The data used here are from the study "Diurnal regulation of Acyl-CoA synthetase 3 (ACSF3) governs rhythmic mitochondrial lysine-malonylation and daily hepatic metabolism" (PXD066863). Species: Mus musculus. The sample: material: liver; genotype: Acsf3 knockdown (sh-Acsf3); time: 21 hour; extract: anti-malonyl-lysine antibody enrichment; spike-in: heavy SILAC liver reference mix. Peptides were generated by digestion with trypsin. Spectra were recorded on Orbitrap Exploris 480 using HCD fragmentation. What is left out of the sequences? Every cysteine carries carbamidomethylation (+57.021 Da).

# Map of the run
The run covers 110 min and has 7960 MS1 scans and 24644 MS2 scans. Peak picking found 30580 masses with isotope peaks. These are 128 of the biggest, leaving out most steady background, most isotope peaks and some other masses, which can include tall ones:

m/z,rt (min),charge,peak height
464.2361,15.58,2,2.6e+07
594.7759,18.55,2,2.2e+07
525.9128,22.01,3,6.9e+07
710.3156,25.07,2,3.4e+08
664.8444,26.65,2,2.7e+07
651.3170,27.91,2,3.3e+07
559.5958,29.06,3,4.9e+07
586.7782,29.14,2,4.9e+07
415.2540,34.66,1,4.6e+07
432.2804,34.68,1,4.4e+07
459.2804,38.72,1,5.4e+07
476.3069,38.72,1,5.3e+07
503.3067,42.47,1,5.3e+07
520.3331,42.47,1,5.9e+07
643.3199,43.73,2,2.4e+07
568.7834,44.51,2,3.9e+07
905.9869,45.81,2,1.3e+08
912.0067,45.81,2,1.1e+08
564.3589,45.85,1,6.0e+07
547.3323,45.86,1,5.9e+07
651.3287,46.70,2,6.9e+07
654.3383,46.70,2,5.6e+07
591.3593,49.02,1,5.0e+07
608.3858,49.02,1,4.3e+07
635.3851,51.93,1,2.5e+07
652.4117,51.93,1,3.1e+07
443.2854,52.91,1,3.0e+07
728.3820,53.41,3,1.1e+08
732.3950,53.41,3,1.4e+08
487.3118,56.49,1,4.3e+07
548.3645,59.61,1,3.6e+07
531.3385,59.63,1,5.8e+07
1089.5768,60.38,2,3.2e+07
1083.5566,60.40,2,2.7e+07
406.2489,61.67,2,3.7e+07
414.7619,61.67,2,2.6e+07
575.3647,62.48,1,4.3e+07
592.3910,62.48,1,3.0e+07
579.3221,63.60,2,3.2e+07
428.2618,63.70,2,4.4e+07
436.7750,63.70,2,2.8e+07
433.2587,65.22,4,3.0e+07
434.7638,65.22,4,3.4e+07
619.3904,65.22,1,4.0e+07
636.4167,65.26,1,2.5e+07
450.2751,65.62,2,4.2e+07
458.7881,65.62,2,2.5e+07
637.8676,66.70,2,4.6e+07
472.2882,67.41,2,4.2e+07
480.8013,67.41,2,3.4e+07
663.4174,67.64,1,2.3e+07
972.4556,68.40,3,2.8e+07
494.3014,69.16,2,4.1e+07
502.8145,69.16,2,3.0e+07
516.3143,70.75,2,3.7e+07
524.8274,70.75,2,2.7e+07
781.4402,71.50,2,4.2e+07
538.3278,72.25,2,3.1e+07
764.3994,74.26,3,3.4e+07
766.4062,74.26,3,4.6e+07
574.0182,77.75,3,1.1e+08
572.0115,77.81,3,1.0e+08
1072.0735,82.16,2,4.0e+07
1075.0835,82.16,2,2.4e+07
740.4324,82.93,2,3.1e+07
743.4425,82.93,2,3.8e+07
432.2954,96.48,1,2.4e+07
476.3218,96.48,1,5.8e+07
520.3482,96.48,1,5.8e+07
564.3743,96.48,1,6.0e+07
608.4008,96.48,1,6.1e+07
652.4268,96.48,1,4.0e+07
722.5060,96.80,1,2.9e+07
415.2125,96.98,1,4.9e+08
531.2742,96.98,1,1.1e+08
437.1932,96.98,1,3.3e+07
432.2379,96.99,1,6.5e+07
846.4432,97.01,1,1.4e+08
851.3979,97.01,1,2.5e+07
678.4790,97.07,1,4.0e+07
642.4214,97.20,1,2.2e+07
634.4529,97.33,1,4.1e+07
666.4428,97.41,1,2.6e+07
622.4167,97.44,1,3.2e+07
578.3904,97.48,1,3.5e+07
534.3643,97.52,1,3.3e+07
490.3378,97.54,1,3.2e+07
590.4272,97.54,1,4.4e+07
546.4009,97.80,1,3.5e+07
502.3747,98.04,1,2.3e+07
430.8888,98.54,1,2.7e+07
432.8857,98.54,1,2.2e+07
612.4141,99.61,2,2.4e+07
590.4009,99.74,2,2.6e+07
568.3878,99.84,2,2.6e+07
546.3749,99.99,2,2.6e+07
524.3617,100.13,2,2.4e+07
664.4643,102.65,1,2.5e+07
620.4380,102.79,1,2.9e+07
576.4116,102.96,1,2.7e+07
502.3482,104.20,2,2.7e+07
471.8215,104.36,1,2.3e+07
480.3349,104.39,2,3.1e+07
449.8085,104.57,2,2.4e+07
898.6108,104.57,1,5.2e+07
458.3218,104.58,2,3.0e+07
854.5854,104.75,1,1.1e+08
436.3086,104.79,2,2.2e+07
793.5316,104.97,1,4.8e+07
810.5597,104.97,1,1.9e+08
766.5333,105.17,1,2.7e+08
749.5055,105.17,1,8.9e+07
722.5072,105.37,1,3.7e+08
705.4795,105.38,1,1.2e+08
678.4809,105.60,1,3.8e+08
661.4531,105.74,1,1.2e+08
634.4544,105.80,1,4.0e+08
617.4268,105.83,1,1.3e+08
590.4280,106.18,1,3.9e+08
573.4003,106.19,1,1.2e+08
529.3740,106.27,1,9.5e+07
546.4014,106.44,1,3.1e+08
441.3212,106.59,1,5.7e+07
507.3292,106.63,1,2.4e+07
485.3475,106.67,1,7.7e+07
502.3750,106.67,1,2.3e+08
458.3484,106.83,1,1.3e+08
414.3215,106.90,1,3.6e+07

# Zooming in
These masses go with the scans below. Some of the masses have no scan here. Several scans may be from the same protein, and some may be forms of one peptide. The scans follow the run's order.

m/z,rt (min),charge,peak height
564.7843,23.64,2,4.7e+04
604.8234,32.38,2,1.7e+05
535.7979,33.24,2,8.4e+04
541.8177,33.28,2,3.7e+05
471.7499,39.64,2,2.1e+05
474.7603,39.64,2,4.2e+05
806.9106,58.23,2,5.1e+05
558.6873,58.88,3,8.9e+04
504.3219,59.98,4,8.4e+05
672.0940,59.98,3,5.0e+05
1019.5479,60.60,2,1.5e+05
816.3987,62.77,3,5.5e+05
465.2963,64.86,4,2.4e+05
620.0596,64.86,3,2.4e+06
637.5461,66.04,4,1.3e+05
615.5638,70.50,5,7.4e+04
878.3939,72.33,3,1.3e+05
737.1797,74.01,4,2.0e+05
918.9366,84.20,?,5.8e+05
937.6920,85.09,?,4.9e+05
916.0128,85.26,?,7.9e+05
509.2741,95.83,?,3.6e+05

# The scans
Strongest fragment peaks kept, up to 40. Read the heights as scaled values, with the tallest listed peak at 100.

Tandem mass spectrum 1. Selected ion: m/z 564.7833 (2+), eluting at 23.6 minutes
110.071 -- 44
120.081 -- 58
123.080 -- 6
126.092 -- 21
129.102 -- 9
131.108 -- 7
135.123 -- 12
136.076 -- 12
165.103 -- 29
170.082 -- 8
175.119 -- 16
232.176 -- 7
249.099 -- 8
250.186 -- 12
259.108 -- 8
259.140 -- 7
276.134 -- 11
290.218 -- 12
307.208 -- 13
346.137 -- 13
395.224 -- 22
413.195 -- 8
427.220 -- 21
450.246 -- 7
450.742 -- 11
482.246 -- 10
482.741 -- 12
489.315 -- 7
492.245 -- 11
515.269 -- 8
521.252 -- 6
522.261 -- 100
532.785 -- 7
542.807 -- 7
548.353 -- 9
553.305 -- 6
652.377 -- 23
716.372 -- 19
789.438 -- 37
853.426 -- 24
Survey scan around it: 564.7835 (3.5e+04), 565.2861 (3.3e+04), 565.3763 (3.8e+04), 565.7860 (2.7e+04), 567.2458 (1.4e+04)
Rank 1: FQHYM(+15.99)VGPK(+6.02)
Estimated confidence: very high
Protein: Indolethylamine N-methyltransferase (Inmt, P40936)
Assignments:
ion	m/z
Imm-F	120.08
Imm-H	110.07
y(7)-CH4SO+	789.44
y(7)+	853.43
y(6)-CH4SO+	652.38
y(7)-CH4SO++	395.22
y(7)++	427.22
y(6)+	716.37
y(3)+	307.21
y(8)-NH3++	482.74
Imm-Y	136.08
y(1)-H2O+	135.12
y(2)+	250.19
b(2)+	276.13
b(2)-NH3+	259.11
b(3)+	413.20
y(2)-H2O+	232.18
y(5)-CH4SO+	489.32
precursor-CH4SO++	532.79
y(5)+	553.31

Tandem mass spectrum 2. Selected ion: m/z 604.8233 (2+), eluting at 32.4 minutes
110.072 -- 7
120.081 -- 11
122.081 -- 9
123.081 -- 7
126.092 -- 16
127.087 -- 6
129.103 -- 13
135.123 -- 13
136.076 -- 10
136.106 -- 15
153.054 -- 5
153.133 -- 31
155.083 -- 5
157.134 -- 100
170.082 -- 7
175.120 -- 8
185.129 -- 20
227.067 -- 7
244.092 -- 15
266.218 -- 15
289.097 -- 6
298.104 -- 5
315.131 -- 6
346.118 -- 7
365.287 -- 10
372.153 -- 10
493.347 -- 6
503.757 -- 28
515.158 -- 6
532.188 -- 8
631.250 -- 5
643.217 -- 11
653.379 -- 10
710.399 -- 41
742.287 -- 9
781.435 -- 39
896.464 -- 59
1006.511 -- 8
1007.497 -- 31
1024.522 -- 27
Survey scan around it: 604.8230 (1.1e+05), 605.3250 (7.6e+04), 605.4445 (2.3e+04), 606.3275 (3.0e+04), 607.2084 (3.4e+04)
Rank 1: AIQDAGCQVLK(+6.02)
Estimated confidence: very high
Protein: Indolethylamine N-methyltransferase (Inmt, P40936)
Assignments:
ion	m/z
a(2)+	157.13
y(8)+	896.46
y(6)+	710.40
y(7)+	781.44
y(1)+	153.13
y(9)-NH3+	1007.50
y(9)-H2O++	503.76
y(9)+	1024.52
b(2)+	185.13
internal QD	244.09
y(2)+	266.22
y(1)-NH3+	136.11
y(1)-H2O+	135.12
y(5)+	653.38
y(3)+	365.29
internal QDAG	372.15
y(9)-H2O+	1006.51
internal GCQ	346.12
y(4)+	493.35
internal CQ	289.10
internal QDA	315.13

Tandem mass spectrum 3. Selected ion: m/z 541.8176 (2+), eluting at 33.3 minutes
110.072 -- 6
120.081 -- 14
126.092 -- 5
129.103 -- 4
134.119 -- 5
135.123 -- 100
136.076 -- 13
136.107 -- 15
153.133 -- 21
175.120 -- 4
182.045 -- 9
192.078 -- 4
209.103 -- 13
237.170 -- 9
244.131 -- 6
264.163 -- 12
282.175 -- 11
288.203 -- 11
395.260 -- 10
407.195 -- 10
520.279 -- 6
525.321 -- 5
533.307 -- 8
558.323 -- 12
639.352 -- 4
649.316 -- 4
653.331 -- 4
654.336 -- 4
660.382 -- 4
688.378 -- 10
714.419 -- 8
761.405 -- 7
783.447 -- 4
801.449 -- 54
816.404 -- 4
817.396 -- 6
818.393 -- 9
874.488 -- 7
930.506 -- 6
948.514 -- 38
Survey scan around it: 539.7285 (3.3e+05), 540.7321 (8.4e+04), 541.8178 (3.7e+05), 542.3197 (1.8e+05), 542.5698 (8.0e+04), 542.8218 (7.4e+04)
Rank 1: K(+6.02)FSGVYLEK(+6.02)
Estimated confidence: very high
Protein: Indolethylamine N-methyltransferase (Inmt, P40936)
Assignments:
ion	m/z
y(1)-H2O+	135.12
y(8)+	948.51
y(1)+	153.13
y(1)-NH3+	136.11
Imm-F	120.08
Imm-Y	136.08
y(2)-H2O+	264.16
y(4)+	558.32
y(2)+	282.18
y(3)+	395.26
internal SGVY	407.20
b(6)+	688.38
y(6)+	714.42
precursor-NH3++	533.31
internal SGV	244.13
b(8)+	930.51
b(5)+	525.32
b(7)-H2O+	783.45
a(6)+	660.38

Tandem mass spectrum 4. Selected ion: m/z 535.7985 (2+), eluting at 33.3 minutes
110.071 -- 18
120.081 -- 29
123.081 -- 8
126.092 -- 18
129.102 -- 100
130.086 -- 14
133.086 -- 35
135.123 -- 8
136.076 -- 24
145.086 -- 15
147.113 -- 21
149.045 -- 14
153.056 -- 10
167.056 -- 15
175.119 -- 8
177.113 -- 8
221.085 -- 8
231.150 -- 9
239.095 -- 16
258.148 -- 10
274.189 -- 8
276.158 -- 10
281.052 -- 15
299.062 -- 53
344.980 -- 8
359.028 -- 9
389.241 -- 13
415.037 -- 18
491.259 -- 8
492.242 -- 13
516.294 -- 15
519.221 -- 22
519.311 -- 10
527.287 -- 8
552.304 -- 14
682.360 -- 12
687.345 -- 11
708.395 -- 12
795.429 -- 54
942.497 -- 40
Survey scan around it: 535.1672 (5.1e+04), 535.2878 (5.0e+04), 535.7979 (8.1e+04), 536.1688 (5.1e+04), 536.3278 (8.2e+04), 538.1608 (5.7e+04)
Rank 1: KFSGVYLEK
Estimated confidence: very high
Protein: Indolethylamine N-methyltransferase (Inmt, P40936)
Assignments:
ion	m/z
y(1)-H2O+	129.10
y(8)+	942.50
Imm-F	120.08
Imm-Y	136.08
y(1)+	147.11
y(1)-NH3+	130.09
y(4)+	552.30
y(3)+	389.24
y(6)+	708.40
b(6)+	682.36
y(2)-H2O+	258.15
y(2)+	276.16
precursor-NH3++	527.29

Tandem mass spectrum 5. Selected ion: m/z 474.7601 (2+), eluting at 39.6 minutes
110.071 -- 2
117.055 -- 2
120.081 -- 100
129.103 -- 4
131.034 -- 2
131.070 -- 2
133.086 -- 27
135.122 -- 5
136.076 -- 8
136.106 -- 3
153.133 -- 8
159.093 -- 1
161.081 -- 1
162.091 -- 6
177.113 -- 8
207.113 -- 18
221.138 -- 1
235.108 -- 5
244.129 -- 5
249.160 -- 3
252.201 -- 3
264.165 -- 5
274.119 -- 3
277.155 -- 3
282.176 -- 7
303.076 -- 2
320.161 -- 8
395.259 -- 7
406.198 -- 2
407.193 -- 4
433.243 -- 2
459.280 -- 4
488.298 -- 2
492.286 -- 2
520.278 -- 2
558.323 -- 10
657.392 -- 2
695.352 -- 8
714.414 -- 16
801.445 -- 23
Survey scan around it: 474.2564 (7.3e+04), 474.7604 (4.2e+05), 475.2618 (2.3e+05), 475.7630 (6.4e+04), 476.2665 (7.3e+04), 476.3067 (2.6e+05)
Against scan 3, this peptide measures about 134.11 Da lighter. The peaks in common include scan 3's y(1)+, y(2)+, y(3)+, y(4)+ and y(6)+.
Rank 1: FSGVYLEK(+6.02)
Estimated confidence: very high
Protein: Indolethylamine N-methyltransferase (Inmt, P40936)
Assignments:
ion	m/z
Imm-F	120.08
y(7)+	801.45
a(2)+	207.11
y(6)+	714.41
y(4)+	558.32
Imm-Y	136.08
internal GVY	320.16
y(1)+	153.13
y(3)+	395.26
y(2)+	282.18
y(1)-H2O+	135.12
b(2)+	235.11
internal SGV	244.13
y(2)-H2O+	264.17
internal SGVY	407.19
y(1)-NH3+	136.11
internal YL	277.16
internal YL-CO	249.16
b(3)-H2O+	274.12
y(5)+	657.39
internal YLE	406.20
internal GVYL	433.24

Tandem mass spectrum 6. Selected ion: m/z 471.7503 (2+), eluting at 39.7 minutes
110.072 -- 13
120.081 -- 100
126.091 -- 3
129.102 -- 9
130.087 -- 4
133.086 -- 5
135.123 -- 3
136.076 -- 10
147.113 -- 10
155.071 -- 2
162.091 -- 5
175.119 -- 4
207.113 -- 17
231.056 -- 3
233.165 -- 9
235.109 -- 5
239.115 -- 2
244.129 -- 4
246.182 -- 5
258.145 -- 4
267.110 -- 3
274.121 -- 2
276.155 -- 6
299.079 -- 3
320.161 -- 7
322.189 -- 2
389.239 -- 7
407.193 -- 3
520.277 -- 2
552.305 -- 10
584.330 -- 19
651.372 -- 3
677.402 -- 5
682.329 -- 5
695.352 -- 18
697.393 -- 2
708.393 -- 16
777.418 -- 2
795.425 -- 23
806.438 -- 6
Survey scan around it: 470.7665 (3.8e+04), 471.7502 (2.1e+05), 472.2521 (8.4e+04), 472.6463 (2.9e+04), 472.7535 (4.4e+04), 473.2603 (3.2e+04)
Compared with scan 5, the neutral mass is about 6.02 Da lighter. The peaks in common include scan 5's b(2)+. Shifted by that mass: that scan's y(1)+ to 147.11, y(2)+ to 276.16, y(3)+ to 389.24, y(4)+ to 552.31, y(5)+ to 651.37.
Rank 1: FSGVYLEK
Estimated confidence: very high
Protein: Indolethylamine N-methyltransferase (Inmt, P40936)
Assignments:
ion	m/z
Imm-F	120.08
y(7)+	795.43
a(2)+	207.11
y(6)+	708.39
Imm-Y	136.08
y(4)+	552.31
y(1)+	147.11
y(1)-H2O+	129.10
y(3)+	389.24
internal GVY	320.16
y(2)+	276.16
b(2)+	235.11
y(1)-NH3+	130.09
y(2)-H2O+	258.15
internal SGV	244.13
internal SGVY	407.19
y(5)+	651.37
b(3)-H2O+	274.12
y(7)-H2O+	777.42

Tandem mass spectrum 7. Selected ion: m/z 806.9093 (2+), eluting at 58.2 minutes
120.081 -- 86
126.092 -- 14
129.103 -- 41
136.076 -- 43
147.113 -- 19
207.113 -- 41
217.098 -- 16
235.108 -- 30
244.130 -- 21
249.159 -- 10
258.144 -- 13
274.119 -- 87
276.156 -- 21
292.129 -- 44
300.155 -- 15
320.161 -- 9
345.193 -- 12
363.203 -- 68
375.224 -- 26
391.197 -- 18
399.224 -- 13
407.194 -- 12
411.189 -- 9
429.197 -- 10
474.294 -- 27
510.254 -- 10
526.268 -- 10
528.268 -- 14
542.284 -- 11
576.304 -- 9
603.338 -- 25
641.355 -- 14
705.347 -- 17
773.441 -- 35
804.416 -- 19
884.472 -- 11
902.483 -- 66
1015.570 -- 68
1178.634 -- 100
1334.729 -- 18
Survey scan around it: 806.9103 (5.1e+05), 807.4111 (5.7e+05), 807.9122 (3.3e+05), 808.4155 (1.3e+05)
Compared with scan 6, the neutral mass is about 670.32 Da heavier. The peaks in common include scan 6's b(2)+, y(1)+ and y(2)+.
Rank 1: FSGVYLEK(+86.00)EVVEK
Estimated confidence: very high
Protein: Indolethylamine N-methyltransferase (Inmt, P40936)
Assignments:
ion	m/z
b(3)-H2O+	274.12
Imm-F	120.08
a(4)+	363.20
b(3)+	292.13
Imm-Y	136.08
a(2)+	207.11
y(1)-H2O+	129.10
b(2)+	235.11
y(4)+	474.29
y(3)+	375.22
y(5)+	603.34
y(2)+	276.16
internal SGV	244.13
y(1)+	147.11
b(4)+	391.20
b(2)-H2O+	217.10
y(2)-H2O+	258.14
internal SGVY	407.19
internal K(+86.00)EVV	542.28
internal GVY	320.16

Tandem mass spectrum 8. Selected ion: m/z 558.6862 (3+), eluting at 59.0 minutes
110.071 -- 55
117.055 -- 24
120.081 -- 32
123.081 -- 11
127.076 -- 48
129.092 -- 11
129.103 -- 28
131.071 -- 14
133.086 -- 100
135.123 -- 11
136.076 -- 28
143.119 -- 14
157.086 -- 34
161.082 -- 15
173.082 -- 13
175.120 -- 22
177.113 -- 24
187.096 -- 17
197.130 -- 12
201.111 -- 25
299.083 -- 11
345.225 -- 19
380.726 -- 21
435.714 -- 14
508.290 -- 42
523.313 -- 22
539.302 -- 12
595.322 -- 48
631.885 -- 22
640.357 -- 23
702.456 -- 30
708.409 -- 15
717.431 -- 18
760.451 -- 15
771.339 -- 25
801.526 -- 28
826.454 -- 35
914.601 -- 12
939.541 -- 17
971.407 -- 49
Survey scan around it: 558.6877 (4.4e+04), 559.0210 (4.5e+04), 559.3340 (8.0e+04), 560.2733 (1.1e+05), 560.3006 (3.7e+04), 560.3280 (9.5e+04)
Rank 1: GLLKPGGHLVTLVTLR
Estimated confidence: high
Protein: Indolethylamine N-methyltransferase (Inmt, P40936)
Assignments:
ion	m/z
Imm-H	110.07
y(6)+	702.46
y(7)+	801.53
y(12)++	631.89
y(1)+	175.12
b(8)++	380.73
b(8)+	760.45
a(2)+	143.12
y(8)+	914.60

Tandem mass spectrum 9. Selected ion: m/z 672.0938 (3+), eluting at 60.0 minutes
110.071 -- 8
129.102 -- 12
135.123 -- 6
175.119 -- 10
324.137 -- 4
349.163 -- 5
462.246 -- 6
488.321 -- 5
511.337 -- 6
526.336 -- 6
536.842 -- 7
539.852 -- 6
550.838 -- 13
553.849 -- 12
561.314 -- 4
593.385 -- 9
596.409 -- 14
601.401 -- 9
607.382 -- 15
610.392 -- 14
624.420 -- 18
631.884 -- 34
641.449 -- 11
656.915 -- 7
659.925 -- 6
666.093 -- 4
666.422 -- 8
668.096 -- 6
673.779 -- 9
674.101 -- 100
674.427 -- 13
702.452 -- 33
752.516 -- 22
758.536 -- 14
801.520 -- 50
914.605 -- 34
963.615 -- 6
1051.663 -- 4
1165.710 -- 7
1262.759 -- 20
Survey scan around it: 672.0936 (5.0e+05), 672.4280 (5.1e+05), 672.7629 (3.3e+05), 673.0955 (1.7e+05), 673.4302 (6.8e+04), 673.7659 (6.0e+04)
Compared with scan 8, this peptide measures about 340.22 Da heavier. Recurring here: scan 8's y(1)+, y(6)+, y(7)+, y(8)+ and y(12)++. Moved by the same mass, divided by the ion's charge: that scan's b(8)++ to 550.84 (b(11)++ here).
Rank 1: RLAGLLKPGGHLVTLVTLR
Estimated confidence: very high
Protein: Indolethylamine N-methyltransferase (Inmt, P40936)
Assignments:
ion	m/z
y(7)+	801.52
y(12)++	631.88
y(8)+	914.61
y(6)+	702.45
b(7)+	752.52
y(12)+	1262.76
b(6)+	624.42
b(12)++	607.38
b(11)++	550.84
y(1)+	175.12
y(5)+	601.40
precursor-NH3+++	666.42
Imm-H	110.07
y(11)+	1165.71
b(13)++	656.92
y(9)++	526.34
b(5)+	511.34
internal PGGHL	462.25
b(10)+	963.62
y(4)+	488.32
internal PGGH	349.16
y(9)+	1051.66
internal PGGHLV	561.31
precursor-H2O+++	666.09

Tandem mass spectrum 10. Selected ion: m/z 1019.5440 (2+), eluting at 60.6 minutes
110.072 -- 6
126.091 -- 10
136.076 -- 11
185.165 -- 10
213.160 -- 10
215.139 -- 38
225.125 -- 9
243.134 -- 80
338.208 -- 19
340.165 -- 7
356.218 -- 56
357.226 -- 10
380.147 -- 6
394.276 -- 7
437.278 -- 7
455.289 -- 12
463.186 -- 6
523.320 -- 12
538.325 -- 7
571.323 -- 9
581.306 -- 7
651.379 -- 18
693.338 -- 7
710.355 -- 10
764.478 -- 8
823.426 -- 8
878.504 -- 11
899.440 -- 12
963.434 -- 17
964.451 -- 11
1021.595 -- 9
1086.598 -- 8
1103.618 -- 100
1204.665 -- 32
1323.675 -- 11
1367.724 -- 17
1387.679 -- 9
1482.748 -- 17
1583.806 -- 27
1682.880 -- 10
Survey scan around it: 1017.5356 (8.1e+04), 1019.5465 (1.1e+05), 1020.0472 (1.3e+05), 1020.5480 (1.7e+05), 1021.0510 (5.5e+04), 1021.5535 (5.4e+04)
Rank 1: EIIVTDYTPQNLQELQK(+6.02)
Estimated confidence: very high
Protein: Indolethylamine N-methyltransferase (Inmt, P40936)
Assignments:
ion	m/z
y(9)+	1103.62
b(2)+	243.13
b(3)+	356.22
a(2)+	215.14
y(10)+	1204.67
y(13)+	1583.81
b(3)-H2O+	338.21
y(5)+	651.38
y(11)+	1367.72
y(12)+	1482.75
y(4)+	523.32
b(4)+	455.29
y(7)+	878.50
Imm-Y	136.08
internal IV-CO	185.17
internal IV	213.16
y(14)+	1682.88
b(2)-H2O+	225.13
y(9)-NH3+	1086.60
b(4)-H2O+	437.28
internal PQN	340.17
y(3)+	394.28
b(5)-H2O+	538.33
internal PQNLQ	581.31
internal TDY	380.15

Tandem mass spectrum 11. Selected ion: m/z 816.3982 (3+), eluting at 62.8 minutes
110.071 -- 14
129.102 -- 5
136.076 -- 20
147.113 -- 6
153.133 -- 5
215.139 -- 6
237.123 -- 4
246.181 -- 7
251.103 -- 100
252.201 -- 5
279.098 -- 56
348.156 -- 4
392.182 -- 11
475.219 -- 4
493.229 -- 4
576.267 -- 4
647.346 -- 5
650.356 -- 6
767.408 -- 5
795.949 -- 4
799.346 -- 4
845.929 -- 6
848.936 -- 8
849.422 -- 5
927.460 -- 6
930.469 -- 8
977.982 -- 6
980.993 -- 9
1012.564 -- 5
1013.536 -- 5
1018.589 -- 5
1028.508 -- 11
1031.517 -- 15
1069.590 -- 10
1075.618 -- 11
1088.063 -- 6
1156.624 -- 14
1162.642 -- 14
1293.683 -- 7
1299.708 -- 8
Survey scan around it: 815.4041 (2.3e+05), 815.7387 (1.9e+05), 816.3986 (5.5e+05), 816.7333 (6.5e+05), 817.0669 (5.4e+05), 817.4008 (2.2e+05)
Rank 1: DYLTTYYSFHSGPVAEQEIVK
Estimated confidence: very high
Protein: Indolethylamine N-methyltransferase (Inmt, P40936)
Assignments:
ion	m/z
a(2)+	251.10
b(2)+	279.10
Imm-Y	136.08
Imm-H	110.07
y(11)+	1156.62
b(3)+	392.18
y(18)++	1028.51
y(10)+	1069.59
y(12)+	1293.68
y(2)+	246.18
internal LT	215.14
y(17)++	977.98
y(1)+	147.11
y(16)++	927.46
y(15)++	845.93
y(1)-H2O+	129.10
y(12)++	647.35
y(9)+	1012.56
b(4)-H2O+	475.22
b(4)+	493.23
b(5)-H2O+	576.27

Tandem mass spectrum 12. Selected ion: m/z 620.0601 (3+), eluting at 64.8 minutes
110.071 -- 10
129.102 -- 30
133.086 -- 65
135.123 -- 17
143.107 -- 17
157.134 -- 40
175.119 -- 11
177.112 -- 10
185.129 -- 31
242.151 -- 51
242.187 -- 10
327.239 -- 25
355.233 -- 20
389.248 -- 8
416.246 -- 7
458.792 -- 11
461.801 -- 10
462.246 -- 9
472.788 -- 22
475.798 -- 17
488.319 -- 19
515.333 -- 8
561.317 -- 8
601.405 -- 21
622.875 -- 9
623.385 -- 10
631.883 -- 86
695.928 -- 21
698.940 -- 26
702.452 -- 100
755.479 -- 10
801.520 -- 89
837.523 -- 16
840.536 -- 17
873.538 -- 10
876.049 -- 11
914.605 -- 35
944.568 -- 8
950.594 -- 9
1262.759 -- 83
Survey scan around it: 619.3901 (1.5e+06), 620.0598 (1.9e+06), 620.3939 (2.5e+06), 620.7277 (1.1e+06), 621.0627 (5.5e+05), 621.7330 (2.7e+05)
Compared with scan 9, the neutral mass is about 156.10 Da lighter. The peaks in common include scan 9's y(1)+, y(4)+, y(5)+, y(6)+, y(7)+, y(8)+, y(12)+ and y(12)++. Shifted by that mass, divided by the ion's charge: scan 9's b(5)+ to 355.23 (b(4)+ here), b(11)++ to 472.79 (b(10)++ here).
Rank 1: LAGLLKPGGHLVTLVTLR
Estimated confidence: very high
Protein: Indolethylamine N-methyltransferase (Inmt, P40936)
Assignments:
ion	m/z
y(6)+	702.45
y(7)+	801.52
y(12)++	631.88
y(12)+	1262.76
b(3)+	242.15
a(2)+	157.13
y(8)+	914.61
b(2)+	185.13
a(4)+	327.24
b(10)++	472.79
y(13)++	695.93
y(5)+	601.41
b(4)+	355.23
y(4)+	488.32
y(16)++	837.52
y(1)+	175.12
Imm-H	110.07
internal LK	242.19
y(12)-H2O++	622.88
internal PGGHL	462.25
y(3)+	389.25
b(10)+	944.57
internal PGGHLV	561.32

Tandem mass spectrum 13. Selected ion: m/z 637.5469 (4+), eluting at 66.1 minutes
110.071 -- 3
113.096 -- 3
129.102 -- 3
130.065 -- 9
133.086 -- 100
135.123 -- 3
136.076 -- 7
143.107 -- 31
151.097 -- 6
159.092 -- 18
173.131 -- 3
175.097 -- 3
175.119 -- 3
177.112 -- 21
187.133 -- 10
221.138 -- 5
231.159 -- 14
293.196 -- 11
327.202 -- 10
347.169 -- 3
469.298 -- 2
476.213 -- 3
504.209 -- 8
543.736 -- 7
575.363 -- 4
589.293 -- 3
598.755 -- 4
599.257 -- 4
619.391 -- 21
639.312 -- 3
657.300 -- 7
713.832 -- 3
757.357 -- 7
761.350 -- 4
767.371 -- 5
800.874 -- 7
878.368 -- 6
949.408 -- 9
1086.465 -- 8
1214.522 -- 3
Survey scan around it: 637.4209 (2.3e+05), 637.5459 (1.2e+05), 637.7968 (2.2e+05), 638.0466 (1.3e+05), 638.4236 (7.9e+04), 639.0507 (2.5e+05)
Rank 1: KEPGAYDWSSIVQHACELEGDR
Estimated confidence: very high
Protein: Indolethylamine N-methyltransferase (Inmt, P40936)
Assignments:
ion	m/z
Imm-W	159.09
a(3)+	327.20
y(8)+	949.41
y(9)+	1086.47
internal PGAYD	504.21
y(14)++	800.87
y(9)++	543.74
y(11)++	657.30
y(13)++	757.36
Imm-Y	136.08
y(7)+	878.37
b(7)+	761.35
y(10)-NH3++	599.26
y(10)-H2O++	598.76
y(10)+	1214.52
y(1)+	175.12
Imm-H	110.07
y(3)+	347.17
y(5)+	589.29
y(4)+	476.21

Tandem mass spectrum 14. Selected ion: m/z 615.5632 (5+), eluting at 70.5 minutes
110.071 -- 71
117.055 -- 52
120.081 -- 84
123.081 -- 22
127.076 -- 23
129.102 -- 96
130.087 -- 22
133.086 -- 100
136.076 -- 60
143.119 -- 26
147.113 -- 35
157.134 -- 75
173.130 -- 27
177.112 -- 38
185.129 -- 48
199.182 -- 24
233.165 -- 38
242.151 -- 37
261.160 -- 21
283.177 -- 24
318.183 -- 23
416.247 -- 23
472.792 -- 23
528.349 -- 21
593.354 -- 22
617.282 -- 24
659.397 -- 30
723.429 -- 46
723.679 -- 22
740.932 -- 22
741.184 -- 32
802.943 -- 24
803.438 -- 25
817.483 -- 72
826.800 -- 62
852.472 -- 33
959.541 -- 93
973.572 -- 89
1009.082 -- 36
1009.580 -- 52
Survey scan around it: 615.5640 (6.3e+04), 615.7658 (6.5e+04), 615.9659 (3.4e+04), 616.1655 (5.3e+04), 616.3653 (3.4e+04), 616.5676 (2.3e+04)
Relative to scan 12, the neutral mass is about 1215.62 Da heavier. Recurring here: that scan's b(2)+, b(3)+ and b(10)++.
Rank 1: LAGLLKPGGHLVTLVTLRFQHYMVGPKK
Estimated confidence: high
Protein: Indolethylamine N-methyltransferase (Inmt, P40936)
Assignments:
ion	m/z
y(1)-H2O+	129.10
y(16)++	959.54
Imm-F	120.08
a(2)+	157.13
Imm-H	110.07
y(22)+++	826.80
Imm-Y	136.08
y(17)++ isotope	1009.58
b(2)+	185.13
b(3)+	242.15
y(17)++	1009.08
y(1)+	147.11
y(14)++	852.47
y(6)+	659.40
y(13)++ isotope	803.44
y(13)++	802.94
internal KPG	283.18
b(10)++	472.79
y(1)-NH3+	130.09
y(5)+	528.35

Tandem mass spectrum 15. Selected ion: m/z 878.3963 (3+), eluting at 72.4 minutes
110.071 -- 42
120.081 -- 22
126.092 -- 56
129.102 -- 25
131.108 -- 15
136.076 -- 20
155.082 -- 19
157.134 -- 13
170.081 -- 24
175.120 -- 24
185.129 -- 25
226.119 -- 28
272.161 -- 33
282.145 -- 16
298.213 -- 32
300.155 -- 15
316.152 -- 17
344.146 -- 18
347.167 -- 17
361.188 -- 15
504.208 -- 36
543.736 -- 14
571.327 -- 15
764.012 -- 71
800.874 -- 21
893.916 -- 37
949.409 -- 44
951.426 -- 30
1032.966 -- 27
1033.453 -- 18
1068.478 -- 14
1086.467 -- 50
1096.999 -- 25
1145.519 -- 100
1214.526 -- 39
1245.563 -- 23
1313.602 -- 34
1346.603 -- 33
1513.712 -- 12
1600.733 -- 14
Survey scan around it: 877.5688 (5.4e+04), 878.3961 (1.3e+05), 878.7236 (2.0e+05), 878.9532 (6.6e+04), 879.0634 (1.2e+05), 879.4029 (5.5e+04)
Relative to scan 13, the neutral mass is about 86.01 Da heavier. Recurring here: scan 13's y(1)+, y(3)+, y(8)+, y(9)+, y(9)++, y(10)+ and y(14)++.
Rank 1: K(+86.00)EPGAYDWSSIVQHACELEGDR
Estimated confidence: high
Protein: Indolethylamine N-methyltransferase (Inmt, P40936)
Assignments:
ion	m/z
y(20)++	1145.52
y(20)+++	764.01
y(9)+	1086.47
y(8)+	949.41
Imm-H	110.07
y(10)+	1214.53
y(15)++	893.92
internal PGAYD	504.21
y(11)+	1313.60
y(16)++	951.43
internal PGA	226.12
y(17)++	1032.97
y(19)++	1097.00
y(1)+	175.12
y(14)++	800.87
Imm-Y	136.08
internal PG	155.08
b(2)+	344.15
a(2)+	316.15
y(3)+	347.17
internal LEG-H2O	282.15
internal LEG	300.16
y(9)++	543.74
y(14)+	1600.73
y(18)++	1068.48
y(13)+	1513.71

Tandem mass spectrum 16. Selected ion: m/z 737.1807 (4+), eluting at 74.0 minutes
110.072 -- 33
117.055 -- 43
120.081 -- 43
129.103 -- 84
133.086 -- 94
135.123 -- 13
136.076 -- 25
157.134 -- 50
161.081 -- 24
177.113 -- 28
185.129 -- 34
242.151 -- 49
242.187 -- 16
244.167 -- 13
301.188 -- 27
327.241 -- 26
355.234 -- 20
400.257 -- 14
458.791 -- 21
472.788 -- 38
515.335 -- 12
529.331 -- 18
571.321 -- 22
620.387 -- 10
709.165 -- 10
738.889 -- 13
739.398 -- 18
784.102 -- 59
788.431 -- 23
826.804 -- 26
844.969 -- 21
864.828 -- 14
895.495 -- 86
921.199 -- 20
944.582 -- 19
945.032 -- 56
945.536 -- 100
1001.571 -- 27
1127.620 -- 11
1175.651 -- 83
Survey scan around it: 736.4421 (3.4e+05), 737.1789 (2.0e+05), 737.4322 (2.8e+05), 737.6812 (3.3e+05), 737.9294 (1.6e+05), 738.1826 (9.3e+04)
Relative to scan 14, this peptide measures about 128.09 Da lighter. The peaks in common include scan 14's b(2)+, b(3)+ and b(10)++. Moved by the same mass, divided by the ion's charge: scan 14's y(5)+ to 400.26 (y(4)+ here), y(13)++ to 738.89 (y(12)++ here), y(14)++ to 788.43 (y(13)++ here), y(16)++ to 895.50 (y(15)++ here), y(17)++ to 945.03 (y(16)++ here).
Rank 1: LAGLLKPGGHLVTLVTLRFQHYMVGPK
Estimated confidence: very high
Protein: Indolethylamine N-methyltransferase (Inmt, P40936)
Assignments:
ion	m/z
y(16)++ isotope	945.54
y(15)++	895.50
y(1)-H2O+	129.10
y(21)++	1175.65
y(21)+++	784.10
y(16)++	945.03
a(2)+	157.13
b(3)+	242.15
Imm-F	120.08
b(10)++	472.79
b(2)+	185.13
Imm-H	110.07
y(17)++	1001.57
y(3)+	301.19
a(4)+	327.24
y(22)+++	826.80
Imm-Y	136.08
y(13)++	788.43
y(14)++	844.97
b(4)+	355.23
y(25)+++	921.20
b(10)+	944.58
b(11)++	529.33
internal LK	242.19
y(4)+	400.26
y(2)+	244.17
y(12)++	738.89
b(13)-H2O++	620.39

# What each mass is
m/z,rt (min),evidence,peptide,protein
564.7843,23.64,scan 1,FQHYM(+15.99)VGPK(+6.02),Inmt
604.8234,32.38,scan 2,AIQDAGCQVLK(+6.02),Inmt
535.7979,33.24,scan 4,KFSGVYLEK,Inmt
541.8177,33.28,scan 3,K(+6.02)FSGVYLEK(+6.02),Inmt
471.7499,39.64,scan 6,FSGVYLEK,Inmt
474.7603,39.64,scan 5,FSGVYLEK(+6.02),Inmt
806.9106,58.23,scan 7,FSGVYLEK(+86.00)EVVEK,Inmt
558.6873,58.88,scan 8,GLLKPGGHLVTLVTLR,Inmt
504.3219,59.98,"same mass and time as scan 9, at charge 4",RLAGLLKPGGHLVTLVTLR,Inmt
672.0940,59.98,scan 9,RLAGLLKPGGHLVTLVTLR,Inmt
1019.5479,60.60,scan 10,EIIVTDYTPQNLQELQK(+6.02),Inmt
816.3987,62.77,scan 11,DYLTTYYSFHSGPVAEQEIVK,Inmt
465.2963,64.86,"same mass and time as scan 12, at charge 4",LAGLLKPGGHLVTLVTLR,Inmt
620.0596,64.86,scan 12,LAGLLKPGGHLVTLVTLR,Inmt
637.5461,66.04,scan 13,KEPGAYDWSSIVQHACELEGDR,Inmt
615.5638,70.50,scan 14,LAGLLKPGGHLVTLVTLRFQHYMVGPKK,Inmt
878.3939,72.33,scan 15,K(+86.00)EPGAYDWSSIVQHACELEGDR,Inmt
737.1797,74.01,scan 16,LAGLLKPGGHLVTLVTLRFQHYMVGPK,Inmt
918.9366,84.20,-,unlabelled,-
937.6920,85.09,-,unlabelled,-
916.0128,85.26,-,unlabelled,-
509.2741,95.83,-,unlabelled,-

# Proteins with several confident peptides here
- Scans 1, 2, 3, 4, 5, 6, 7, 8, 9, 10, 11, 12, 13, 14, 15 and 16: 13 peptides of Indolethylamine N-methyltransferase (Inmt, P40936). These scans cover residues 20-40, 81-97, 101-122 and 183-235 of its 264 residues.